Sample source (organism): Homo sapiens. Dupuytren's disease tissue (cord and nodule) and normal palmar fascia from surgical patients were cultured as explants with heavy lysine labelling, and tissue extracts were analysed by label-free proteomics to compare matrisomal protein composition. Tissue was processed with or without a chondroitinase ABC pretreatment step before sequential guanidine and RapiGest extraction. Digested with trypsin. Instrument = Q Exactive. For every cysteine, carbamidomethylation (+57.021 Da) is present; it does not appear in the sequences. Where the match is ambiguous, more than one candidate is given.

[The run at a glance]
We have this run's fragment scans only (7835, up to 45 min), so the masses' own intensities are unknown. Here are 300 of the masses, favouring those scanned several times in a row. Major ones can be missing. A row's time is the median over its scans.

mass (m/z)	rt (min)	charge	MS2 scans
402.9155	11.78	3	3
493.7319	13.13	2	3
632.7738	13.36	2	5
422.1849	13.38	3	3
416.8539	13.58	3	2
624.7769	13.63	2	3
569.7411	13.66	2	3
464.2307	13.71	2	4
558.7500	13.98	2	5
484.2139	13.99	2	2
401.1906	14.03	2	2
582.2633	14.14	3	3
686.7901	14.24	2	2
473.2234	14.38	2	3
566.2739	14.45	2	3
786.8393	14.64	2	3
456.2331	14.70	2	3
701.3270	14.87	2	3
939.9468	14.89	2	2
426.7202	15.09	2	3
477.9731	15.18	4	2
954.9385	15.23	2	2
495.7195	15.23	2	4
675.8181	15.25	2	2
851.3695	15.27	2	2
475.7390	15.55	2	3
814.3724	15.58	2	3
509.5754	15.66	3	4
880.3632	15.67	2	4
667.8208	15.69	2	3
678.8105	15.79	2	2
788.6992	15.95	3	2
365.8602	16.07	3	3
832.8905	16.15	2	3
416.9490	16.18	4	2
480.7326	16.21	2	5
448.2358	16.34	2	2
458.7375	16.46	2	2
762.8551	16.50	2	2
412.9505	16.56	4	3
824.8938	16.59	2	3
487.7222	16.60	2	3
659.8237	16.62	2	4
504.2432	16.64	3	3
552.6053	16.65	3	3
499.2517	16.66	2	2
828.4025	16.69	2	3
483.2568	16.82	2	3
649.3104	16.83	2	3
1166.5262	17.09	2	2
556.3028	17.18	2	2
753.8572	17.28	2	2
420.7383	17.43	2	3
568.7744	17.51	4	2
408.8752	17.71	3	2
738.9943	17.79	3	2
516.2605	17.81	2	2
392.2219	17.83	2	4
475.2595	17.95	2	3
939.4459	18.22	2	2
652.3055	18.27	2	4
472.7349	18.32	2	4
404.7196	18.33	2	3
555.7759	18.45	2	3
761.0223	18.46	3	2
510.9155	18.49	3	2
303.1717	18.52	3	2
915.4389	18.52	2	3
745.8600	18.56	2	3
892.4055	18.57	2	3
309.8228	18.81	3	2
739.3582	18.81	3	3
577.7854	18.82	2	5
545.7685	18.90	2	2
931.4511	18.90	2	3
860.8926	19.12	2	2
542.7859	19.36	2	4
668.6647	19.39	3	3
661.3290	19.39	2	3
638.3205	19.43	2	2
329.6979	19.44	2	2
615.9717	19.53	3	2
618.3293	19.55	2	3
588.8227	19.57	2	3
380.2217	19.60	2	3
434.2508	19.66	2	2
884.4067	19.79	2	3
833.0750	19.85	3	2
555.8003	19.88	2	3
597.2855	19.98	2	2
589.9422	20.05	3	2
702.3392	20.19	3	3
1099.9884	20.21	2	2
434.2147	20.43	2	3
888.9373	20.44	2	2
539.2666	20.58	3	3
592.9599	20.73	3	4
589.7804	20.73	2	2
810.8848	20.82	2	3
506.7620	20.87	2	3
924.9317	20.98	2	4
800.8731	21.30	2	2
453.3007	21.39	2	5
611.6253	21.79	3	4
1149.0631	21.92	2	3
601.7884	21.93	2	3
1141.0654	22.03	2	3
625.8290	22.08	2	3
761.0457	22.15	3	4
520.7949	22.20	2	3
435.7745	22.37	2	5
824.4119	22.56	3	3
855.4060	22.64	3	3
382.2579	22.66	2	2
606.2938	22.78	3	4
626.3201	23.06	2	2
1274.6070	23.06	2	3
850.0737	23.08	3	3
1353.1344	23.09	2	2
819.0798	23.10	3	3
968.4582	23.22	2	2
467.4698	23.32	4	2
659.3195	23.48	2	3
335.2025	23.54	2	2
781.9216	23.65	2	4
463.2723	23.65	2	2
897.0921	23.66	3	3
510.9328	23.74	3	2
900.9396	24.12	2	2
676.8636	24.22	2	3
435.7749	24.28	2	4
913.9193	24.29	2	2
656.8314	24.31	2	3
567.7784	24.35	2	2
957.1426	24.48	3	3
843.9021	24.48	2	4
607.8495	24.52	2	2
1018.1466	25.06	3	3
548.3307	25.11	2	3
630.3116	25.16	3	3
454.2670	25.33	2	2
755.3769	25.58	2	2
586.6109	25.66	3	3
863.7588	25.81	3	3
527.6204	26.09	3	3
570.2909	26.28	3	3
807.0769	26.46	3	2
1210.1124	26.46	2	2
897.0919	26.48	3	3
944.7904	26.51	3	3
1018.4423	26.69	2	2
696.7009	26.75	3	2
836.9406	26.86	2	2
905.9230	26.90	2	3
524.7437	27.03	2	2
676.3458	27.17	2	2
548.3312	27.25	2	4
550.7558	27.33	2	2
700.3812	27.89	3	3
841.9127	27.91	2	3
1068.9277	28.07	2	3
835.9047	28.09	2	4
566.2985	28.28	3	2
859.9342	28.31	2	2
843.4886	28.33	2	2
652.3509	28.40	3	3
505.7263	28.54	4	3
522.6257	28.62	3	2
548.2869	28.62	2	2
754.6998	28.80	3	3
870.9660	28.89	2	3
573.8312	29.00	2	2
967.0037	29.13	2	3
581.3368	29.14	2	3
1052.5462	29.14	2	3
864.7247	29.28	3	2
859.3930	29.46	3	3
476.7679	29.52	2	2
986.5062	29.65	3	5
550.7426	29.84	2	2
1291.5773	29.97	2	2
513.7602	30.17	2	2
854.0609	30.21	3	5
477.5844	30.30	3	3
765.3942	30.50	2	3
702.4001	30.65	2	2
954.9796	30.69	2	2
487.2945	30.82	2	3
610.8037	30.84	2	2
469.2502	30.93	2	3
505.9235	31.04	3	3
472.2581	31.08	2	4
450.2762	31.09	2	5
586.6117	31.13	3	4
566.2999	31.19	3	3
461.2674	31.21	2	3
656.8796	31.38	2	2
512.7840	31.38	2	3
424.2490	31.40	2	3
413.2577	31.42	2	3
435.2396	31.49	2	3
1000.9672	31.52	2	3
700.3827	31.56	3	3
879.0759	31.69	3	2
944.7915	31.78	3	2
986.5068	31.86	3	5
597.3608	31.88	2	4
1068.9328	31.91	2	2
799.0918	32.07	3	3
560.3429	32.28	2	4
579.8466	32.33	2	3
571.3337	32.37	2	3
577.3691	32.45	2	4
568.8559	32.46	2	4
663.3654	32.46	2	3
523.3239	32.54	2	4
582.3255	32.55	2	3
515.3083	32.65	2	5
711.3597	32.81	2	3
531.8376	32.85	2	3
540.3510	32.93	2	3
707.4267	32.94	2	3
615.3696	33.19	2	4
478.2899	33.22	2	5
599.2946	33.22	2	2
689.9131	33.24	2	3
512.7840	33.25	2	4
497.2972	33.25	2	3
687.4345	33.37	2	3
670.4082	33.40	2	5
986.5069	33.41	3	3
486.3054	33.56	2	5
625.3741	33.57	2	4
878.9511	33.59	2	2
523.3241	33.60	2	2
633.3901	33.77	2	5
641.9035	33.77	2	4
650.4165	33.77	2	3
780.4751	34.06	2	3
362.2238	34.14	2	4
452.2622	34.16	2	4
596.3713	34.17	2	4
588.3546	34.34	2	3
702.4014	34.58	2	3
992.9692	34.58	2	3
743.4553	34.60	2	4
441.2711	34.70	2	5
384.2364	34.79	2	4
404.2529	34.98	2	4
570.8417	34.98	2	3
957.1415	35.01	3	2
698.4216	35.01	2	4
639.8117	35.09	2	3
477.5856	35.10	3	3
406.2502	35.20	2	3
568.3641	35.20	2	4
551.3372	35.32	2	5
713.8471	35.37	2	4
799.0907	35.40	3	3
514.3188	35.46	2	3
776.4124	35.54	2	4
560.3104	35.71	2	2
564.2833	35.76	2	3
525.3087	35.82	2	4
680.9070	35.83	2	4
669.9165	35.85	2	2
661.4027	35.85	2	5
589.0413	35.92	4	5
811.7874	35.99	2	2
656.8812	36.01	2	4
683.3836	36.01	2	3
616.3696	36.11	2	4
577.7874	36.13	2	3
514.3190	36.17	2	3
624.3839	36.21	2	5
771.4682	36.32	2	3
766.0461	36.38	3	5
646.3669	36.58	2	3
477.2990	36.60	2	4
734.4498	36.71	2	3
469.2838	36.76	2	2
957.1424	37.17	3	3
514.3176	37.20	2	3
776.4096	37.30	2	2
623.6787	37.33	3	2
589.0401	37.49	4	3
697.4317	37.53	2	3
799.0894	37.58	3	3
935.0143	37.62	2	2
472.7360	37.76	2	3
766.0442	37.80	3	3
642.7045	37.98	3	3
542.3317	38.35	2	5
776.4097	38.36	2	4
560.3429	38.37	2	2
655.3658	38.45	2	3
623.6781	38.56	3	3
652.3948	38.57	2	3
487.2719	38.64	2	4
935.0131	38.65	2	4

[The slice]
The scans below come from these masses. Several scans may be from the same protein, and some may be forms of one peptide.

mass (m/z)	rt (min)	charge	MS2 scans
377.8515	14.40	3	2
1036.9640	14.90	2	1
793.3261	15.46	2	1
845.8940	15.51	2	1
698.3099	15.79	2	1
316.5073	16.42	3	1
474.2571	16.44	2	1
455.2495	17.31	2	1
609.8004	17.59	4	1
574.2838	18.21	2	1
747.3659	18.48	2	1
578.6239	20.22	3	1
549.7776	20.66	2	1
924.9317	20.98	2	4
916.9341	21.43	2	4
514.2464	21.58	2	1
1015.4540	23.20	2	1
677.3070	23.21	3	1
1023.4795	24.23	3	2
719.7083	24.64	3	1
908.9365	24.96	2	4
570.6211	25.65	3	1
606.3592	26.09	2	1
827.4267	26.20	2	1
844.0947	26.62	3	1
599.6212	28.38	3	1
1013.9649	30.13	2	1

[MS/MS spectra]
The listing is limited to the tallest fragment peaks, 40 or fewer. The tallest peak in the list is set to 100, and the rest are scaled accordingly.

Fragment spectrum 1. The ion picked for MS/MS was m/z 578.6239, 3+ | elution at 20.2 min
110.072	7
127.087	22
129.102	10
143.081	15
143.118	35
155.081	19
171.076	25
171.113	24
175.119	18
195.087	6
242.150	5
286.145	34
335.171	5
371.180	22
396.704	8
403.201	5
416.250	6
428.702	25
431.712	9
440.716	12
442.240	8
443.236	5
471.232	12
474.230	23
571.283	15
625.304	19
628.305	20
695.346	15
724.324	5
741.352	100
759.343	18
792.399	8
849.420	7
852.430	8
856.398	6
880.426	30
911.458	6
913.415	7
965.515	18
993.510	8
What each peak is: [(175.119, "y1 +R"), (474.230, "y4 +P[Oxidation]GE"), (571.283, "y5 +P"), (286.145, "y5 2+"), (628.305, "y6 +G"), (741.352, "y7 +P[Oxidation]"), (371.180, "y7 2+"), (911.458, "y9 +GL"), (471.232, "b5"), (625.304, "b7 +PG"), (880.426, "b10 +PTG"), (440.716, "b10 2+"), (993.510, "b11 +L"), (724.324, "y7-NH3"), (403.201, "b9-H2O 2+"), (431.712, "b10-H2O 2+"), (443.236, "a5"), (852.430, "a10"), (965.515, "a11"), (127.087, "PG-CO internal"), (143.081, "P[Oxidation]G-CO internal"), (143.118, "GL-CO internal"), (155.081, "PG internal"), (171.076, "P[Oxidation]G internal"), (171.113, "GL internal")]
Candidate: GARGEPGPTGLP[Oxidation]GPP[Oxidation]GER
Certainty: moderate
From: Collagen alpha-1(I) chain (COL1A1, P02452), if the peptide is right

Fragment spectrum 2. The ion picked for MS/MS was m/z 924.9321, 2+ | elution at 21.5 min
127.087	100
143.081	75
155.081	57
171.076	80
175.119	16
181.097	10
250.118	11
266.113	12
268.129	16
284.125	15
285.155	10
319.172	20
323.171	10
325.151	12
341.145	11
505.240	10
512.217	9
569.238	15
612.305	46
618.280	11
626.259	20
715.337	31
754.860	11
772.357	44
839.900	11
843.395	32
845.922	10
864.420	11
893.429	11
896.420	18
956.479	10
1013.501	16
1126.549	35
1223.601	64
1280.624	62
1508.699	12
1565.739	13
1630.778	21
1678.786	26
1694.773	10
What each peak is: [(175.119, "y1 +R"), (319.172, "y3 +SG"), (505.240, "y5 +GE"), (618.280, "y6 +P[Oxidation]"), (715.337, "y7 +P"), (772.357, "y8 +G"), (843.395, "y9 +A"), (956.479, "y10 +L"), (1013.501, "y11 +G"), (1126.549, "y12 +P[Oxidation]"), (1223.601, "y13 +P"), (612.305, "y13 2+"), (1280.624, "y14 +G"), (754.860, "y16 2+ +PM"), (1565.739, "y17 +G"), (1678.786, "y18 +P[Oxidation]"), (839.900, "y18 2+"), (896.420, "y19 2+ +P[Oxidation]"), (171.076, "b2 +GP[Oxidation]"), (284.125, "b3 +P[Oxidation]"), (341.145, "b4 +G"), (569.238, "b6 +PM"), (626.259, "b7 +G"), (266.113, "b3-H2O"), (143.081, "a2"), (127.087, "GP-CO internal"), (155.081, "GP internal"), (268.129, "P[Oxidation]GP internal"), (325.151, "GPP[Oxidation]G internal"), (512.217, "P[Oxidation]P[Oxidation]GPM internal")]
Candidate: GP[Oxidation]P[Oxidation]GPMGPP[Oxidation]GLAGPP[Oxidation]GESGR
Certainty: moderate
From: Collagen alpha-1(I) chain (COL1A1, P02452), if the peptide is right

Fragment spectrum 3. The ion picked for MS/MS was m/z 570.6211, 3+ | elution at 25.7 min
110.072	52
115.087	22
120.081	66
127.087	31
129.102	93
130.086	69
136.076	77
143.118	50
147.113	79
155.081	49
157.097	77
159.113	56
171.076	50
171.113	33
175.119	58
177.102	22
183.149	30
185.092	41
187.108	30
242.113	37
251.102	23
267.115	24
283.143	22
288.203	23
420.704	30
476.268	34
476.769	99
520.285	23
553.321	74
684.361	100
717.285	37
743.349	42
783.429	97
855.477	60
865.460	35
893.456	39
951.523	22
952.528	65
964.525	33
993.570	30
What each peak is: [(175.119, "y1 +R"), (288.203, "y2 +L"), (553.321, "y4 +HQ"), (684.361, "y5 +M"), (783.429, "y6 +V"), (993.570, "y8 +PL"), (185.092, "b2 +SP"), (242.113, "b3 +G"), (717.285, "b7"), (157.097, "a2"), (110.072, "H immonium")]
Candidate: SPGVM[Oxidation]DNPLVMHQLR
Certainty: very high
From: Myosin-7 (MYH7, P12883)

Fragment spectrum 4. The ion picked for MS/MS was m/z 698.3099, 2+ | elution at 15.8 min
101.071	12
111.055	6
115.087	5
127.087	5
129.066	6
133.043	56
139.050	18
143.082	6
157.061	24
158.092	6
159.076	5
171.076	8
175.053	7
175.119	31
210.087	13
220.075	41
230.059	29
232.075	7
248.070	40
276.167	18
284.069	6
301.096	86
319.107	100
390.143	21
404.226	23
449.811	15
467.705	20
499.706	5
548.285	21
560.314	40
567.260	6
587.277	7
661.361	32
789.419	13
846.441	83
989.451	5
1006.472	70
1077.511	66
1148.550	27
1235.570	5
What each peak is: [(175.119, "y1 +R"), (276.167, "y2 +T"), (404.226, "y3 +Q"), (560.314, "y5 +GV"), (661.361, "y6 +T"), (789.419, "y7 +Q"), (846.441, "y8 +G"), (1006.472, "y9 +C"), (1077.511, "y10 +A"), (1148.550, "y11 +A"), (1235.570, "y12 +S"), (248.070, "b2 +CS"), (319.107, "b3 +A"), (390.143, "b4 +A"), (158.092, "y1-NH3"), (989.451, "y9-NH3"), (230.059, "b2-H2O"), (301.096, "b3-H2O"), (133.043, "a1"), (220.075, "a2"), (115.087, "AA-CO internal"), (143.082, "AA internal"), (159.076, "SA internal"), (232.075, "AC internal"), (101.071, "Q immonium")]
Candidate: CSAACGQTGVQTR
Certainty: very high
From: Cartilage intermediate layer protein 1 (CILP, O75339)

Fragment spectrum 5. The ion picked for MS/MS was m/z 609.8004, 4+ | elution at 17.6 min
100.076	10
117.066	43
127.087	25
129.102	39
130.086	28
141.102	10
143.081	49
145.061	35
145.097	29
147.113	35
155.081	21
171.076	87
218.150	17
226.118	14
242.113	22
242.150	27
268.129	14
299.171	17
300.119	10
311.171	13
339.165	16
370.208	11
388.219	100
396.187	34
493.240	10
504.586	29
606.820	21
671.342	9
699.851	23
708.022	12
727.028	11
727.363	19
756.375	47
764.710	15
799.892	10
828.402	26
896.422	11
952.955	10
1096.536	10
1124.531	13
What each peak is: [(147.113, "y1 +K"), (218.150, "y2 +A"), (388.219, "y4 +P[Oxidation]G"), (606.820, "y13 2+"), (671.342, "y14 2+ +E"), (699.851, "y15 2+ +G"), (756.375, "y16 2+ +P[Oxidation]"), (504.586, "y16 3+"), (799.892, "y17 2+ +S"), (828.402, "y18 2+ +G"), (708.022, "y23 3+"), (727.028, "y24 3+ +G"), (764.710, "y25 3+ +P[Oxidation]"), (145.061, "b2 +GS"), (129.102, "y1-H2O"), (130.086, "y1-NH3"), (370.208, "y4-H2O"), (117.066, "a2"), (127.087, "GP-CO internal"), (143.081, "P[Oxidation]G-CO internal"), (155.081, "GP internal"), (171.076, "P[Oxidation]G internal"), (226.118, "GPA internal"), (242.113, "AGP[Oxidation] internal"), (242.150, "P[Oxidation]K internal"), (268.129, "P[Oxidation]GP internal"), (299.171, "GP[Oxidation]K internal"), (300.119, "P[Oxidation]GE internal"), (339.165, "P[Oxidation]GPA internal"), (396.187, "P[Oxidation]GPAG internal"), (727.363, "y24 3+ isotope")]
Candidate: GSP[Oxidation]GPAGP[Oxidation]KGSP[Oxidation]GEAGRP[Oxidation]GEAGLP[Oxidation]GAK
Certainty: very low
Close rivals: GSP[Oxidation]GP[Oxidation]AGPKGSP[Oxidation]GEAGRP[Oxidation]GEAGLP[Oxidation]GAK - very low
The peaks do not settle the modification site.
From: Collagen alpha-1(I) chain (COL1A1, P02452), if the peptide is right

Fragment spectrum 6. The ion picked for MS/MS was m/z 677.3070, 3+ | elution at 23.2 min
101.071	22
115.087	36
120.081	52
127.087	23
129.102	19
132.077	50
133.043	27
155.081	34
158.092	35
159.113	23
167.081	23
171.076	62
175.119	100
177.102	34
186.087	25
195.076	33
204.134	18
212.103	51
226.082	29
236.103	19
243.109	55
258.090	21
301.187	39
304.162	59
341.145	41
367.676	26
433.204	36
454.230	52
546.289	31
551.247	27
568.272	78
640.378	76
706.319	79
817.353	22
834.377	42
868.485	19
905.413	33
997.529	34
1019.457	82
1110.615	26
What each peak is: [(175.119, "y1 +R"), (304.162, "y2 +E"), (433.204, "y3 +E"), (546.289, "y4 +I"), (706.319, "y5 +C"), (834.377, "y6 +Q"), (905.413, "y7 +A"), (1019.457, "y8 +N"), (212.103, "b2 +NP"), (341.145, "b3 +E"), (454.230, "b4 +L"), (568.272, "b5 +N"), (158.092, "y1-NH3"), (817.353, "y6-NH3"), (195.076, "b2-NH3"), (551.247, "b5-NH3"), (186.087, "NA internal"), (258.090, "PC internal"), (101.071, "Q immonium"), (133.043, "C(cam) immonium")]
Candidate: NPELNPCSVNAQCIEER
Certainty: very high
From: Thrombospondin-4 (THBS4, P35443)
Likely co-fragmented peptide: NQLEEVPSALPR (2+), giving b2 243.109, y6 640.378, y8 868.485, y9 997.529, y10 1110.615

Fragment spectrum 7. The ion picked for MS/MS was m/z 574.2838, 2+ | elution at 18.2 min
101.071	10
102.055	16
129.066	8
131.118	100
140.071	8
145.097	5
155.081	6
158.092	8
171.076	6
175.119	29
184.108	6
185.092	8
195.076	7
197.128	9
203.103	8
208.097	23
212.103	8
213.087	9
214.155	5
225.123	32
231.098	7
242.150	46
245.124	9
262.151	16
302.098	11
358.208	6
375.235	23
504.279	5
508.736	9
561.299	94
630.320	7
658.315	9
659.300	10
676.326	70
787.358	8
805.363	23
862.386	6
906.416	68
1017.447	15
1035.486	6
What each peak is: [(561.299, "y4"), (676.326, "y5 +D"), (805.363, "y6 +E"), (906.416, "y7 +T"), (242.150, "b2 +LQ"), (658.315, "y5-H2O"), (659.300, "y5-NH3"), (787.358, "y6-H2O"), (1017.447, "y8-NH3"), (508.736, "y8-H2O 2+"), (225.123, "b2-NH3"), (214.155, "a2"), (203.103, "TE-CO internal"), (213.087, "TE-H2O internal"), (231.098, "TE internal"), (101.071, "Q immonium"), (102.055, "E immonium")]
Candidate: LQTEDEREK
Certainty: moderate

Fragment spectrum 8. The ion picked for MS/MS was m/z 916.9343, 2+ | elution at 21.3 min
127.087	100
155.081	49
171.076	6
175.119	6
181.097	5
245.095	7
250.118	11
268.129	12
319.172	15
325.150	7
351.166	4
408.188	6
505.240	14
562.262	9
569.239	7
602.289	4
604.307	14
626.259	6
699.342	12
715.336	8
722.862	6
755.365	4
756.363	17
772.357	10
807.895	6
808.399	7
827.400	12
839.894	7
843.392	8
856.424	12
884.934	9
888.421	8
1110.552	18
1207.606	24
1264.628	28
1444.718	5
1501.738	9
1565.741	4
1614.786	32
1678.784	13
What each peak is: [(175.119, "y1 +R"), (319.172, "y3 +SG"), (505.240, "y5 +GE"), (602.289, "y6 +P"), (699.342, "y7 +P"), (756.363, "y8 +G"), (827.400, "y9 +A"), (1110.552, "y12 +P[Oxidation]GL"), (1207.606, "y13 +P"), (604.307, "y13 2+"), (1264.628, "y14 +G"), (1565.741, "y17 +GPM[Oxidation]"), (1678.784, "y18 +P[Oxidation]"), (839.894, "y18 2+"), (888.421, "y19 2+ +P"), (155.081, "b2 +GP"), (268.129, "b3 +P[Oxidation]"), (325.150, "b4 +G"), (569.239, "b6 +PM[Oxidation]"), (626.259, "b7 +G"), (1444.718, "y16-CH4SO"), (1501.738, "y17-CH4SO"), (1614.786, "y18-CH4SO"), (807.895, "y18-CH4SO 2+"), (856.424, "y19-CH4SO 2+"), (250.118, "b3-H2O"), (562.262, "b7-CH4SO"), (772.357, "b9-CH4SO"), (127.087, "a2"), (884.934, "precursor-CH4SO 2+"), (171.076, "P[Oxidation]G internal"), (245.095, "PM[Oxidation] internal"), (808.399, "y18-CH4SO 2+ isotope")]
Candidate: GPP[Oxidation]GPM[Oxidation]GPP[Oxidation]GLAGPPGESGR
Certainty: low
Close rivals: GPP[Oxidation]GP[Oxidation]MGPP[Oxidation]GLAGPPGESGR - very low
The peaks do not settle the modification site.
From: Collagen alpha-1(I) chain (COL1A1, P02452), if the peptide is right

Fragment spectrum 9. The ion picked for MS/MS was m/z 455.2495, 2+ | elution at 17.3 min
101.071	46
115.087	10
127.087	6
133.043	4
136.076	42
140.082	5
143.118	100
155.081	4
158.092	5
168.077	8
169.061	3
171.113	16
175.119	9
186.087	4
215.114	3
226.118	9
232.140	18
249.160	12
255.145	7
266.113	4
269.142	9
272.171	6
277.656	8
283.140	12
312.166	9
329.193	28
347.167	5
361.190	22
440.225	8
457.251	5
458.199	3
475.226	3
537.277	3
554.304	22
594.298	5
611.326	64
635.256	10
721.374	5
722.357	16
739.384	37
What each peak is: [(175.119, "y1 +R"), (272.171, "y2 +P"), (329.193, "y3 +G"), (457.251, "y4 +Q"), (554.304, "y5 +P"), (277.656, "y5 2+"), (611.326, "y6 +G"), (739.384, "y7 +Q"), (171.113, "b2 +GI"), (158.092, "y1-NH3"), (255.145, "y2-NH3"), (312.166, "y3-NH3"), (440.225, "y4-NH3"), (537.277, "y5-NH3"), (269.142, "y5-NH3 2+"), (594.298, "y6-NH3"), (722.357, "y7-NH3"), (143.118, "a2"), (127.087, "GP-CO internal"), (155.081, "GP internal"), (186.087, "QG internal"), (226.118, "PQ internal"), (283.140, "QGP internal"), (101.071, "Q immonium")]
Candidate: GIQGPQGPR
Certainty: very high
From: Collagen alpha-1(II) chain (COL2A1, P02458)

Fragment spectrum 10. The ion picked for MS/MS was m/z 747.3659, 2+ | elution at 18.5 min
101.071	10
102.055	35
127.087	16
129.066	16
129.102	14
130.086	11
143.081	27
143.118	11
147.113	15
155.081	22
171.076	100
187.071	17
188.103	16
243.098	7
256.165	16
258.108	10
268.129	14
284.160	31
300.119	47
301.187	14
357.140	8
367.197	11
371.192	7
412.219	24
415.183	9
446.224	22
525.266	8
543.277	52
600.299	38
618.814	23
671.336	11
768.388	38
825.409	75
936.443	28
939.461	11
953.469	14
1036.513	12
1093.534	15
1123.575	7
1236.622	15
What each peak is: [(147.113, "y1 +K"), (446.224, "y4 +P[Oxidation]GE"), (543.277, "y5 +P"), (600.299, "y6 +G"), (671.336, "y7 +A"), (768.388, "y8 +P"), (825.409, "y9 +G"), (953.469, "y10 +Q"), (1123.575, "y12 +GL"), (1236.622, "y13 +P[Oxidation]"), (618.814, "y13 2+"), (129.066, "b2 +AG"), (258.108, "b3 +E"), (129.102, "y1-H2O"), (130.086, "y1-NH3"), (525.266, "y5-H2O"), (936.443, "y10-NH3"), (101.071, "a2"), (127.087, "GP-CO internal"), (143.081, "P[Oxidation]G-CO internal"), (155.081, "GP internal"), (171.076, "P[Oxidation]G internal"), (187.071, "GE internal"), (243.098, "EP[Oxidation] internal"), (268.129, "GPP[Oxidation] internal"), (284.160, "P[Oxidation]GL internal"), (300.119, "GEP[Oxidation] internal"), (357.140, "GEP[Oxidation]G internal"), (412.219, "P[Oxidation]GLQ internal"), (102.055, "E immonium")]
Candidate: AGEP[Oxidation]GLQGPAGPP[Oxidation]GEK
Certainty: moderate
From: Collagen alpha-1(II) chain (COL2A1, P02458), if the peptide is right

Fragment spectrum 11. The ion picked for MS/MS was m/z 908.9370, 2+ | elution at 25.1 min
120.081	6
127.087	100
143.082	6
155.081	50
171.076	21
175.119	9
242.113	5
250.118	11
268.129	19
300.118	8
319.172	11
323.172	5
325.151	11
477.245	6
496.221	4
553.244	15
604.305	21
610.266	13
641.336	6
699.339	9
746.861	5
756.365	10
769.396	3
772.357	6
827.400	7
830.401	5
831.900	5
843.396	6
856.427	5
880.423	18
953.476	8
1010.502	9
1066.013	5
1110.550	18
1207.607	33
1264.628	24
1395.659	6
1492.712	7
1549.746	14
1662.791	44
What each peak is: no assignments
Candidate: unassigned

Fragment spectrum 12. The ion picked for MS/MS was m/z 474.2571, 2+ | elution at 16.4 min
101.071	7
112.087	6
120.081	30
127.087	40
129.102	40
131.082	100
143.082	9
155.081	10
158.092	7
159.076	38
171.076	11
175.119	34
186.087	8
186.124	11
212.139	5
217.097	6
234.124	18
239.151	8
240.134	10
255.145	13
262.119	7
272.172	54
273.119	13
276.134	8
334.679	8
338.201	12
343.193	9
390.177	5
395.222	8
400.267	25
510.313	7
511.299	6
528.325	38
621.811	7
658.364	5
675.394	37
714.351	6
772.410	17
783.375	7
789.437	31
What each peak is: [(175.119, "y1 +R"), (272.172, "y2 +P"), (400.267, "y3 +K"), (528.325, "y4 +Q"), (675.394, "y5 +F"), (338.201, "y5 2+"), (789.437, "y6 +N"), (395.222, "y6 2+"), (159.076, "b2 +SA"), (273.119, "b3 +N"), (158.092, "y1-NH3"), (255.145, "y2-NH3"), (510.313, "y4-H2O"), (511.299, "y4-NH3"), (658.364, "y5-NH3"), (772.410, "y6-NH3"), (131.082, "a2"), (186.087, "AN internal"), (234.124, "NF-CO internal"), (262.119, "NF internal"), (276.134, "FQ internal"), (390.177, "NFQ internal"), (101.071, "Q immonium"), (112.087, "R-NH3 immonium"), (120.081, "F immonium")]
Candidate: SANFQKPR
Certainty: very high
From: Myosin-7 (MYH7, P12883)

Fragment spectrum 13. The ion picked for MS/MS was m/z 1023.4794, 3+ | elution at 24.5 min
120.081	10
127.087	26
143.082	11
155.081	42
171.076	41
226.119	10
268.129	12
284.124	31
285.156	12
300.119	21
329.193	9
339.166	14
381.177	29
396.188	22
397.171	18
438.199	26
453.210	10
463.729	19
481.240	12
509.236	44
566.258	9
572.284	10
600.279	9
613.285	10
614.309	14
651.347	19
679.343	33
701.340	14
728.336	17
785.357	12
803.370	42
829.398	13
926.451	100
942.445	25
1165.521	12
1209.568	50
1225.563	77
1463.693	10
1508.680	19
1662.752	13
What each peak is: [(329.193, "y3 +GPR"), (614.309, "y6 +GPM"), (701.340, "y7 +S"), (829.398, "y9 +GA"), (926.451, "y10 +P"), (463.729, "y10 2+"), (1225.563, "y13 +P[Oxidation]GE"), (613.285, "y13 2+"), (1508.680, "y16 +PGE"), (803.370, "y17 2+ +P"), (1662.752, "y18 +G"), (679.343, "b8"), (1463.693, "b16"), (651.347, "a8"), (127.087, "GP-CO internal"), (143.082, "P[Oxidation]G-CO internal"), (155.081, "GP internal"), (171.076, "P[Oxidation]G internal"), (226.119, "PQ internal"), (268.129, "P[Oxidation]GP internal"), (284.124, "PGE internal"), (300.119, "GEP[Oxidation] internal"), (339.166, "PP[Oxidation]GA internal"), (381.177, "P[Oxidation]GPP[Oxidation] internal"), (396.188, "P[Oxidation]GPQ internal"), (397.171, "PGEP[Oxidation] internal"), (438.199, "P[Oxidation]GPP[Oxidation]G internal"), (453.210, "P[Oxidation]GPQG internal"), (509.236, "P[Oxidation]GPP[Oxidation]GA internal"), (600.279, "P[Oxidation]GPQGF internal"), (120.081, "F immonium")]
Candidate: GLP[Oxidation]GPP[Oxidation]GAP[Oxidation]GPQGFQGPPGEP[Oxidation]GEPGASGPMGPR
Certainty: very low
From: Collagen alpha-1(I) chain (COL1A1, P02452), if the peptide is right

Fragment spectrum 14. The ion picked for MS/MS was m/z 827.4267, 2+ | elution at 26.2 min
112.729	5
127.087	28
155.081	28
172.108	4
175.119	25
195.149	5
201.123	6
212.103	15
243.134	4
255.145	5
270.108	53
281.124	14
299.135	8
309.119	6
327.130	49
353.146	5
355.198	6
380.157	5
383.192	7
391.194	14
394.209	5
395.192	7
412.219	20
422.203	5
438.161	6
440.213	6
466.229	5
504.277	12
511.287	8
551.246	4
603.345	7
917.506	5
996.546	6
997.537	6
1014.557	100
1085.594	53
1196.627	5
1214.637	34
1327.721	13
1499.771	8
What each peak is: [(175.119, "y1 +R"), (391.194, "y3 +SE"), (504.277, "y4 +I"), (603.345, "y5 +V"), (917.506, "y8 +SNL"), (1014.557, "y9 +P"), (1085.594, "y10 +A"), (1214.637, "y11 +E"), (1327.721, "y12 +L"), (1499.771, "y14 +GD"), (155.081, "b2 +GP"), (212.103, "b3 +G"), (327.130, "b4 +D"), (440.213, "b5 +L"), (996.546, "y9-H2O"), (997.537, "y9-NH3"), (1196.627, "y11-H2O"), (309.119, "b4-H2O"), (422.203, "b5-H2O"), (551.246, "b6-H2O"), (127.087, "a2"), (299.135, "a4"), (412.219, "a5"), (201.123, "IS internal"), (243.134, "LE internal"), (270.108, "PGD internal"), (383.192, "PGDL internal"), (511.287, "PSNLV internal")]
Candidate: GPGDLEAPSNLVISER
Certainty: very high
From: Collagen alpha-1(XII) chain (COL12A1, Q99715)

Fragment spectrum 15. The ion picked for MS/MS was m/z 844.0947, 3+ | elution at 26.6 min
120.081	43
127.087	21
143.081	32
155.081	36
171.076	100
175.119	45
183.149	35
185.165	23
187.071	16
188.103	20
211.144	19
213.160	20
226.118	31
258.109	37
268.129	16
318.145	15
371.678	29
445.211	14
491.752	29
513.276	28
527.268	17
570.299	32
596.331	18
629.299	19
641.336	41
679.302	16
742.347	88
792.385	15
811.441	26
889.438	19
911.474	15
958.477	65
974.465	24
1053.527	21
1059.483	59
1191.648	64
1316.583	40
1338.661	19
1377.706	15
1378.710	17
What each peak is: [(175.119, "y1 +R"), (629.299, "y6"), (742.347, "y7 +P[Oxidation]"), (371.678, "y7 2+"), (445.211, "y8 2+ +F"), (1059.483, "y10 +P[Oxidation]G"), (1316.583, "y13 +P[Oxidation]GS"), (213.160, "b2 +IV"), (185.165, "a2"), (226.118, "PGA internal"), (258.109, "GAE internal"), (268.129, "P[Oxidation]GP internal"), (318.145, "P[Oxidation]GF internal"), (120.081, "F immonium")]
Candidate: IVPLP[Oxidation]GPPGAEGLP[Oxidation]GSP[Oxidation]GFP[Oxidation]GPQGDR
Certainty: very low
Close rivals: IVPLPGPP[Oxidation]GAEGLP[Oxidation]GSP[Oxidation]GFP[Oxidation]GPQGDR - very low
The peaks do not settle the modification site.
From: Collagen alpha-1(IV) chain (COL4A1, P02462), if the peptide is right

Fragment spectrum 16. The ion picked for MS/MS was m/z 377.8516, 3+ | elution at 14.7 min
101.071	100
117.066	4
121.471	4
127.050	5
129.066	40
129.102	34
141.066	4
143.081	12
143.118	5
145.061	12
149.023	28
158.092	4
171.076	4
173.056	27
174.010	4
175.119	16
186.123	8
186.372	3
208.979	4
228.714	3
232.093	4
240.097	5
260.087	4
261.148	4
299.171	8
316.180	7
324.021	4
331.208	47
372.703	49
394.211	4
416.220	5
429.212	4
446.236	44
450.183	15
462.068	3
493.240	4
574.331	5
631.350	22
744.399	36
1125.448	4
What each peak is: [(175.119, "y1 +R"), (331.208, "y3 +GV"), (446.236, "y4 +D"), (574.331, "y5 +K"), (631.350, "y6 +G"), (316.180, "y6 2+"), (744.399, "y7 +P[Oxidation]"), (372.703, "y7 2+"), (416.220, "y8 2+ +S"), (129.066, "b2 +GA"), (158.092, "y1-NH3"), (429.212, "y4-NH3"), (493.240, "y10-H2O 2+"), (101.071, "a2"), (117.066, "GS-CO internal"), (127.050, "GS-H2O internal"), (143.081, "P[Oxidation]G-CO internal"), (145.061, "GS internal"), (171.076, "P[Oxidation]G internal"), (173.056, "DG internal"), (186.123, "GK internal"), (260.087, "DGS internal"), (299.171, "P[Oxidation]GK internal")]
Candidate: GADGSP[Oxidation]GKDGVR
Certainty: high
From: Collagen alpha-1(I) chain (COL1A1, P02452)

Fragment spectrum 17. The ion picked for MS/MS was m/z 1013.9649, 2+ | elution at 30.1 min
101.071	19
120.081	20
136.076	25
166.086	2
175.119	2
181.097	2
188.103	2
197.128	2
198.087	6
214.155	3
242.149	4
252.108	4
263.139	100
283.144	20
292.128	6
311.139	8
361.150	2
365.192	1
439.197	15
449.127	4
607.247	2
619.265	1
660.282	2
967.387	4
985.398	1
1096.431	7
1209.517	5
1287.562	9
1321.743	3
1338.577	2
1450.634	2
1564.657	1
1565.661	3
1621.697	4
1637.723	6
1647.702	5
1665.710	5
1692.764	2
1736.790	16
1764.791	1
What each peak is: [(166.086, "y1 +F"), (263.139, "y2 +P"), (311.139, "b2 +FY"), (439.197, "b3 +Q"), (1287.562, "b10"), (1450.634, "b11 +Y"), (1564.657, "b12 +N"), (1665.710, "b13 +T"), (1764.791, "b14 +V"), (1647.702, "b13-H2O"), (283.144, "a2"), (1637.723, "a13"), (1736.790, "a14"), (197.128, "VP internal"), (214.155, "QI-CO internal"), (242.149, "QI internal"), (292.128, "YQ internal"), (101.071, "Q immonium"), (120.081, "F immonium"), (136.076, "Y immonium")]
Candidate: FYQIEGDRYDYNTVPF
Certainty: very high
From: Cartilage intermediate layer protein 1 (CILP, O75339)

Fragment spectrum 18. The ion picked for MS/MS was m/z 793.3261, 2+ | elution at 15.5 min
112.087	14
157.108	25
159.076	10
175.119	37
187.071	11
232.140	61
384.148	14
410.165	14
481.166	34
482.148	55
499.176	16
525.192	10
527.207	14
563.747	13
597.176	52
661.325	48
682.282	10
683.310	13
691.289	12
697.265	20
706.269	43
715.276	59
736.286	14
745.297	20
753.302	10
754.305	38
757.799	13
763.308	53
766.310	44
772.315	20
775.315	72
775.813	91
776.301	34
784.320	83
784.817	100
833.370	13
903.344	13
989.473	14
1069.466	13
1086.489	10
What each peak is: [(175.119, "y1 +R"), (232.140, "y2 +G"), (661.325, "y7"), (989.473, "y10 +GRD"), (187.071, "b2 +GE"), (482.148, "b5 +TGD[Cation:Na]"), (597.176, "b6 +D"), (706.269, "b15 2+"), (157.108, "y1-H2O"), (1086.489, "y11-H2O"), (691.289, "y14-H2O 2+"), (697.265, "b15-H2O 2+"), (159.076, "a2"), (784.320, "precursor-H2O 2+"), (784.817, "precursor-NH3 2+"), (112.087, "R-NH3 immonium")]
Candidate: GETGDDGRDGVGSEGR plus a sodium ion in place of a proton (+21.982 Da), site not determined
Certainty: low
From: Collagen alpha-3(VI) chain (COL6A3, P12111), if the peptide is right

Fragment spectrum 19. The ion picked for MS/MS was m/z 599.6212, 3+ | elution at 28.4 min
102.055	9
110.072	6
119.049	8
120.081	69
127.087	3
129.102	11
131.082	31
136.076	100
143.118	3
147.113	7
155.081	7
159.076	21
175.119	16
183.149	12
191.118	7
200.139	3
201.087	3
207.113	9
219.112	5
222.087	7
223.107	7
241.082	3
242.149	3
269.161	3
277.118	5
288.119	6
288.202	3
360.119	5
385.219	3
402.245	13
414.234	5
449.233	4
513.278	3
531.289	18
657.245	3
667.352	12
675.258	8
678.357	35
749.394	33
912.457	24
What each peak is: [(175.119, "y1 +R"), (288.202, "y2 +L"), (402.245, "y3 +N"), (531.289, "y4 +E"), (678.357, "y5 +F"), (749.394, "y6 +A"), (912.457, "y7 +Y"), (513.278, "y8 2+ +I"), (159.076, "b2 +SA"), (288.119, "b3 +E"), (675.258, "b7"), (385.219, "y3-NH3"), (657.245, "b7-H2O"), (131.082, "a2"), (127.087, "GP-CO internal"), (155.081, "GP internal"), (191.118, "AF-CO internal"), (201.087, "AE internal"), (219.112, "AF internal"), (277.118, "FE internal"), (102.055, "E immonium"), (120.081, "F immonium"), (136.076, "Y immonium")]
Candidate: SAEESNGPIYAFENLR
Certainty: very high
From: Cartilage intermediate layer protein 1 (CILP, O75339)

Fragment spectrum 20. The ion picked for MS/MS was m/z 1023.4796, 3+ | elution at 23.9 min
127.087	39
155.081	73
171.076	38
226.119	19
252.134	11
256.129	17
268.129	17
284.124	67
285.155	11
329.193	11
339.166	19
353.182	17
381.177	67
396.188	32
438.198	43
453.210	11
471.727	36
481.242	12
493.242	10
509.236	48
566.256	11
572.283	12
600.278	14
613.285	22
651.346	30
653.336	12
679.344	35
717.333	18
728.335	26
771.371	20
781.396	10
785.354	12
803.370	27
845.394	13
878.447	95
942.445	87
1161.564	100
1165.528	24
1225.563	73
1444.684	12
What each peak is: [(329.193, "y3 +GPR"), (717.333, "y7"), (845.394, "y9 +GA"), (942.445, "y10 +P"), (471.727, "y10 2+"), (1225.563, "y13 +PGE"), (613.285, "y13 2+"), (803.370, "y17 2+"), (679.344, "b8"), (653.336, "y7-CH4SO"), (781.396, "y9-CH4SO"), (878.447, "y10-CH4SO"), (1161.564, "y13-CH4SO"), (1444.684, "y16-CH4SO"), (771.371, "y17-CH4SO 2+"), (651.346, "a8"), (226.119, "PGA internal"), (252.134, "GPP internal"), (268.129, "P[Oxidation]GP internal"), (284.124, "PGE internal"), (339.166, "PP[Oxidation]GA internal"), (381.177, "P[Oxidation]GPP[Oxidation] internal"), (396.188, "P[Oxidation]GPQ internal"), (438.198, "P[Oxidation]GPP[Oxidation]G internal"), (453.210, "P[Oxidation]GPQG internal"), (509.236, "P[Oxidation]GPP[Oxidation]GA internal"), (600.278, "P[Oxidation]GPQGF internal")]
Candidate: GLP[Oxidation]GPP[Oxidation]GAP[Oxidation]GPQGFQGPPGEPGEPGASGPM[Oxidation]GPR
Certainty: very low
Close rivals: GLP[Oxidation]GPP[Oxidation]GAP[Oxidation]GPQGFQGPPGEPGEPGASGP[Oxidation]MGPR - very low
The peaks do not settle the modification site.
From: Collagen alpha-1(I) chain (COL1A1, P02452), if the peptide is right

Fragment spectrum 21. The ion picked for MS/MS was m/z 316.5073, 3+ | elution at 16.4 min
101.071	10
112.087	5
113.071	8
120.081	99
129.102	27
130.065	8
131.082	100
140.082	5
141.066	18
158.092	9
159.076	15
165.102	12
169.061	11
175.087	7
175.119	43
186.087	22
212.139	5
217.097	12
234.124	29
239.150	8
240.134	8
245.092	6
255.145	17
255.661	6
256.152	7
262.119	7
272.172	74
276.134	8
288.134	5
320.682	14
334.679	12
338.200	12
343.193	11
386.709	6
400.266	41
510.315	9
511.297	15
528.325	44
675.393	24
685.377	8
Same neutral mass as scan 12, at another charge and at about the same time. Recurring here: scan 12's b2, y1, y2, y3, y4, y5 and y5 2+.
What each peak is: [(175.119, "y1 +R"), (272.172, "y2 +P"), (400.266, "y3 +K"), (528.325, "y4 +Q"), (675.393, "y5 +F"), (338.200, "y5 2+"), (159.076, "b2 +SA"), (158.092, "y1-NH3"), (255.145, "y2-NH3"), (510.315, "y4-H2O"), (511.297, "y4-NH3"), (256.152, "y4-NH3 2+"), (386.709, "y6-NH3 2+"), (141.066, "b2-H2O"), (131.082, "a2"), (186.087, "AN internal"), (234.124, "NF-CO internal"), (262.119, "NF internal"), (276.134, "FQ internal"), (101.071, "Q immonium"), (112.087, "R-NH3 immonium"), (120.081, "F immonium")]
Candidate: SANFQKPR
Certainty: very high
From: Myosin-7 (MYH7, P12883)

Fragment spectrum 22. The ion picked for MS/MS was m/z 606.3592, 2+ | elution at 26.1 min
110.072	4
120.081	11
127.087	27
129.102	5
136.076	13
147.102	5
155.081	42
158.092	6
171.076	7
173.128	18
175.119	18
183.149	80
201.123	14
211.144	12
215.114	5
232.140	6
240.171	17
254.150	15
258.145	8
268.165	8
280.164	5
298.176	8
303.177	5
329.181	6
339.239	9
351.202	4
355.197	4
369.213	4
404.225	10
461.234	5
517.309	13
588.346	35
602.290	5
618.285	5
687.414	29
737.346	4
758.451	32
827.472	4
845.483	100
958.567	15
What each peak is: [(175.119, "y1 +R"), (232.140, "y2 +G"), (303.177, "y3 +A"), (404.225, "y4 +T"), (517.309, "y5 +I"), (588.346, "y6 +A"), (687.414, "y7 +V"), (758.451, "y8 +A"), (845.483, "y9 +S"), (958.567, "y10 +I"), (254.150, "b3 +VGP"), (158.092, "y1-NH3"), (215.114, "y2-NH3"), (827.472, "y9-H2O"), (129.102, "a2"), (127.087, "GP-CO internal"), (155.081, "GP internal"), (173.128, "IS-CO internal"), (183.149, "PI-CO internal"), (201.123, "IS internal"), (211.144, "PI internal"), (258.145, "SAV internal"), (268.165, "GPI internal"), (280.164, "PIS-H2O internal"), (298.176, "PIS internal"), (329.181, "SAVA internal"), (355.197, "GPIS internal"), (369.213, "PISA internal")]
Candidate: VGPISAVAITAGR
Certainty: very high
From: Tenascin-X (TNXB, P22105)

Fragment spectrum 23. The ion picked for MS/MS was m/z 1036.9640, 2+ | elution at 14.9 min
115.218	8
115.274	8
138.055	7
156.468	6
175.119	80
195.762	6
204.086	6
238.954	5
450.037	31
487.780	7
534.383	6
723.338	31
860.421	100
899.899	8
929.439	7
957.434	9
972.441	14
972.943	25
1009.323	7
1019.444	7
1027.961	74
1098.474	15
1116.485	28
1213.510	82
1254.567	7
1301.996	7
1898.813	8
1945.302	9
What each peak is: [(175.119, "y1 +R"), (860.421, "y9"), (723.338, "y15 2+"), (972.441, "y21 2+"), (1098.474, "b12"), (1213.510, "b13 +D"), (1898.813, "b21"), (957.434, "y10-H2O"), (899.899, "y19-NH3 2+"), (1027.961, "precursor-H2O 2+"), (972.943, "y21 2+ isotope")]
Candidate: EGAP[Oxidation]GAEGSP[Oxidation]GRDGSP[Oxidation]GAKGDR
Certainty: very low
From: Collagen alpha-1(I) chain (COL1A1, P02452), if the peptide is right

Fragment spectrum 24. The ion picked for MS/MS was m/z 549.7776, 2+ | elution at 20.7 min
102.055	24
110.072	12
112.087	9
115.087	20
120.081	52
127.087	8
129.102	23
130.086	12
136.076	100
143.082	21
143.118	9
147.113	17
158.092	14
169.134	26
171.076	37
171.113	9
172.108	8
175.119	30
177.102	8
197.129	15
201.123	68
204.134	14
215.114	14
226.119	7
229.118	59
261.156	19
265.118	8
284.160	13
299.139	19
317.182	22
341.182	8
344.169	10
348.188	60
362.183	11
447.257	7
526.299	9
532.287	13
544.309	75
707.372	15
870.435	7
What each peak is: [(147.113, "y1 +K"), (204.134, "y2 +G"), (261.156, "y3 +G"), (348.188, "y4 +S"), (447.257, "y5 +V"), (544.309, "y6 +P"), (707.372, "y7 +Y"), (870.435, "y8 +Y"), (229.118, "b2 +VE"), (129.102, "y1-H2O"), (130.086, "y1-NH3"), (526.299, "y6-H2O"), (201.123, "a2"), (169.134, "PV-CO internal"), (197.129, "PV internal"), (284.160, "PVS internal"), (341.182, "PVSG internal"), (102.055, "E immonium"), (136.076, "Y immonium")]
Candidate: VEYYPVSGGK
Certainty: very high
From: Collagen alpha-1(XII) chain (COL12A1, Q99715)

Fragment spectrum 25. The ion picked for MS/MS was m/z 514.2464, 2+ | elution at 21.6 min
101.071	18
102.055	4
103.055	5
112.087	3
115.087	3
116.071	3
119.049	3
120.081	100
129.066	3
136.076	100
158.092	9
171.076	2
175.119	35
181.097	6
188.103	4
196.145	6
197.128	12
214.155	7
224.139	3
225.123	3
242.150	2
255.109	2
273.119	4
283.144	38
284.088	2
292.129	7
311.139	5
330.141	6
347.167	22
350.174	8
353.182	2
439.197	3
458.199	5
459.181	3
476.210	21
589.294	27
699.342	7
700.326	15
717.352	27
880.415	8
What each peak is: [(175.119, "y1 +R"), (347.167, "y3 +GD"), (476.210, "y4 +E"), (589.294, "y5 +I"), (717.352, "y6 +Q"), (880.415, "y7 +Y"), (311.139, "b2 +FY"), (439.197, "b3 +Q"), (158.092, "y1-NH3"), (273.119, "y2-NH3"), (330.141, "y3-NH3"), (458.199, "y4-H2O"), (459.181, "y4-NH3"), (699.342, "y6-H2O"), (700.326, "y6-NH3"), (350.174, "y6-H2O 2+"), (283.144, "a2"), (214.155, "QI-CO internal"), (242.150, "QI internal"), (292.129, "YQ internal"), (101.071, "Q immonium"), (102.055, "E immonium"), (112.087, "R-NH3 immonium"), (120.081, "F immonium"), (136.076, "Y immonium")]
Candidate: FYQIEGDR
Certainty: very high
From: Cartilage intermediate layer protein 1 (CILP, O75339)

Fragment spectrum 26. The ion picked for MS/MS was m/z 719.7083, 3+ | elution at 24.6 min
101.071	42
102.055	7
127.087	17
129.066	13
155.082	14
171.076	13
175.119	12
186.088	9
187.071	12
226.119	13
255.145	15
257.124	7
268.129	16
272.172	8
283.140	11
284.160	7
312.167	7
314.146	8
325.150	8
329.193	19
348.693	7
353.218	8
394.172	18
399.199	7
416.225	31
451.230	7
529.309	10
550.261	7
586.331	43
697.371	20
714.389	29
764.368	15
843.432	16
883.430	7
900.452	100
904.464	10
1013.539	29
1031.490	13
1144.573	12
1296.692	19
What each peak is: [(175.119, "y1 +R"), (272.172, "y2 +P"), (329.193, "y3 +G"), (416.225, "y4 +S"), (529.309, "y5 +I"), (586.331, "y6 +G"), (714.389, "y7 +Q"), (843.432, "y8 +E"), (900.452, "y9 +G"), (1013.539, "y10 +I"), (1296.692, "y13 +P[Oxidation]GL"), (697.371, "y14 2+ +P"), (129.066, "b2 +GA"), (257.124, "b3 +Q"), (314.146, "b4 +G"), (764.368, "b10"), (1031.490, "b13 +PP[Oxidation]G"), (1144.573, "b14 +L"), (255.145, "y2-NH3"), (312.167, "y3-NH3"), (399.199, "y4-NH3"), (348.693, "y7-H2O 2+"), (883.430, "y9-NH3"), (394.172, "b5-NH3"), (101.071, "a2"), (127.087, "GP-CO internal"), (155.082, "GP internal"), (171.076, "P[Oxidation]G internal"), (186.088, "QG internal"), (187.071, "GE internal"), (226.119, "GPA internal"), (268.129, "GPP[Oxidation] internal"), (283.140, "QGP internal"), (284.160, "P[Oxidation]GL internal"), (325.150, "GPP[Oxidation]G internal"), (451.230, "PAGPAG internal"), (102.055, "E immonium")]
Candidate: GAQGPAGPAGPP[Oxidation]GLIGEQGISGPR
Certainty: moderate
From: Collagen alpha-3(VI) chain (COL6A3, P12111), if the peptide is right

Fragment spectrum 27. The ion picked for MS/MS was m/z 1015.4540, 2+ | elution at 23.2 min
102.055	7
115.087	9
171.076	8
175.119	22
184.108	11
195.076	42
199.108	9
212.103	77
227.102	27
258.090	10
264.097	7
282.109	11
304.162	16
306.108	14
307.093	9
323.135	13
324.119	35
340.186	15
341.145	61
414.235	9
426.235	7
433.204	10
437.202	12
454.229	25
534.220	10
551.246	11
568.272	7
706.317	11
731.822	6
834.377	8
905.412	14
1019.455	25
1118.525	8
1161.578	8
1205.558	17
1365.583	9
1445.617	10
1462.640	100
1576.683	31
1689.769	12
Same neutral mass as scan 6, at another charge and at about the same time. The peaks in common include scan 6's b5, y1, y2, y3, y5, y6, y7 and y8.
What each peak is: [(175.119, "y1 +R"), (304.162, "y2 +E"), (433.204, "y3 +E"), (706.317, "y5 +CI"), (834.377, "y6 +Q"), (905.412, "y7 +A"), (1019.455, "y8 +N"), (1118.525, "y9 +V"), (1205.558, "y10 +S"), (1365.583, "y11 +C"), (1462.640, "y12 +P"), (731.822, "y12 2+"), (1576.683, "y13 +N"), (1689.769, "y14 +L"), (212.103, "b2 +NP"), (341.145, "b3 +E"), (454.229, "b4 +L"), (568.272, "b5 +N"), (1445.617, "y12-NH3"), (195.076, "b2-NH3"), (323.135, "b3-H2O"), (324.119, "b3-NH3"), (437.202, "b4-NH3"), (551.246, "b5-NH3"), (184.108, "a2"), (426.235, "a4"), (199.108, "PE-CO internal"), (227.102, "PE internal"), (258.090, "PC internal"), (340.186, "PEL internal"), (102.055, "E immonium")]
Candidate: NPELNPCSVNAQCIEER
Certainty: very high
From: Thrombospondin-4 (THBS4, P35443)

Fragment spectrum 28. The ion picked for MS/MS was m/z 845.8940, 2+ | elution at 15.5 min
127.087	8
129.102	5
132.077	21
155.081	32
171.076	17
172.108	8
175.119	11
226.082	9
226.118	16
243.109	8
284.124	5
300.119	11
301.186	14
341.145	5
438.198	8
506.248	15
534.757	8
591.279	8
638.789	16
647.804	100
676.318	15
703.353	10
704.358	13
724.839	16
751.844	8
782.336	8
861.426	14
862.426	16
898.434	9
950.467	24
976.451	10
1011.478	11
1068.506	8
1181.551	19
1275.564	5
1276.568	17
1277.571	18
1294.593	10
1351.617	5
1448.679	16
What each peak is: [(175.119, "y1 +R"), (898.434, "y10"), (1011.478, "y11 +P[Oxidation]"), (506.248, "y11 2+"), (1068.506, "y12 +G"), (534.757, "y12 2+"), (1181.551, "y13 +P[Oxidation]"), (591.279, "y13 2+"), (1294.593, "y14 +P[Oxidation]"), (647.804, "y14 2+"), (1351.617, "y15 +G"), (676.318, "y15 2+"), (1448.679, "y16 +P"), (724.839, "y16 2+"), (243.109, "b2 +NQ"), (1277.571, "y14-NH3"), (638.789, "y14-H2O 2+"), (226.082, "b2-NH3"), (127.087, "PG-CO internal"), (155.081, "PG internal"), (171.076, "GP[Oxidation] internal"), (226.118, "QP internal"), (284.124, "GP[Oxidation]P[Oxidation] internal"), (341.145, "GP[Oxidation]P[Oxidation]G internal"), (438.198, "PGP[Oxidation]P[Oxidation]G internal")]
Candidate: NQPGP[Oxidation]P[Oxidation]GP[Oxidation]P[Oxidation]GPP[Oxidation]GSAGAR
Certainty: very low
From: Collagen alpha-1(XII) chain (COL12A1, Q99715), if the peptide is right

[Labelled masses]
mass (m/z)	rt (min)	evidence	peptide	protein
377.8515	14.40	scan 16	GADGSP[Oxidation]GKDGVR	COL1A1
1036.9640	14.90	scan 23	EGAP[Oxidation]GAEGSP[Oxidation]GRDGSP[Oxidation]GAKGDR (only a guess)	COL1A1, if the peptide is right
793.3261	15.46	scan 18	GETGDDGRDGVGSEGR, carrying a sodium ion in place of a proton (+21.982 Da) at an undetermined site (only a guess)	COL6A3, if the peptide is right
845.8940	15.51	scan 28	NQPGP[Oxidation]P[Oxidation]GP[Oxidation]P[Oxidation]GPP[Oxidation]GSAGAR (only a guess)	COL12A1, if the peptide is right
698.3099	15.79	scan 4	CSAACGQTGVQTR	CILP
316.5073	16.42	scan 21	SANFQKPR	MYH7
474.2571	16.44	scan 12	SANFQKPR	MYH7
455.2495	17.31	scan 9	GIQGPQGPR	COL2A1
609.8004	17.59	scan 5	GSP[Oxidation]GPAGP[Oxidation]KGSP[Oxidation]GEAGRP[Oxidation]GEAGLP[Oxidation]GAK (only a guess)	COL1A1, if the peptide is right
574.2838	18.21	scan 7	LQTEDEREK (uncertain)	-
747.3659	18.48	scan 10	AGEP[Oxidation]GLQGPAGPP[Oxidation]GEK (uncertain)	COL2A1, if the peptide is right
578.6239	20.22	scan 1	GARGEPGPTGLP[Oxidation]GPP[Oxidation]GER (uncertain)	COL1A1, if the peptide is right
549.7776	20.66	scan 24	VEYYPVSGGK	COL12A1
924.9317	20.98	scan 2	GP[Oxidation]P[Oxidation]GPMGPP[Oxidation]GLAGPP[Oxidation]GESGR (uncertain)	COL1A1, if the peptide is right
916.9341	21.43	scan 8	GPP[Oxidation]GPM[Oxidation]GPP[Oxidation]GLAGPPGESGR (only a guess)	COL1A1, if the peptide is right
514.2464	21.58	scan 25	FYQIEGDR	CILP
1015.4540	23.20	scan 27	NPELNPCSVNAQCIEER	THBS4
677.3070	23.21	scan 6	NPELNPCSVNAQCIEER	THBS4
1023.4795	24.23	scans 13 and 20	GLP[Oxidation]GPP[Oxidation]GAP[Oxidation]GPQGFQGPPGEP[Oxidation]GEPGASGPMGPR (only a guess)	COL1A1, if the peptide is right
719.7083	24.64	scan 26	GAQGPAGPAGPP[Oxidation]GLIGEQGISGPR (uncertain)	COL6A3, if the peptide is right
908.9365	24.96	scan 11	no label	-
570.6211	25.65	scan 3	SPGVM[Oxidation]DNPLVMHQLR	MYH7
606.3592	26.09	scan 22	VGPISAVAITAGR	TNXB
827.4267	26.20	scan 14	GPGDLEAPSNLVISER	COL12A1
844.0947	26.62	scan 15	IVPLP[Oxidation]GPPGAEGLP[Oxidation]GSP[Oxidation]GFP[Oxidation]GPQGDR (only a guess)	COL4A1, if the peptide is right
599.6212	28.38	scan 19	SAEESNGPIYAFENLR	CILP
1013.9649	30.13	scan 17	FYQIEGDRYDYNTVPF	CILP

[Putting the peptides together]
- Scans 3, 12 and 21: 2 peptides of Myosin-7 (MYH7, P12883). These scans cover residues 560-567 and 680-694 of its 1935 residues.
- Scans 4, 17, 19 and 25: 4 peptides of Cartilage intermediate layer protein 1 (CILP, O75339). These scans cover residues 161-173, 885-900 and 914-929 of its 1184 residues.
- Scans 14 and 24: 2 peptides of Collagen alpha-1(XII) chain (COL12A1, Q99715). These scans cover residues 1381-1396 and 1417-1426 of its 3063 residues. Scan 28 may belong here too.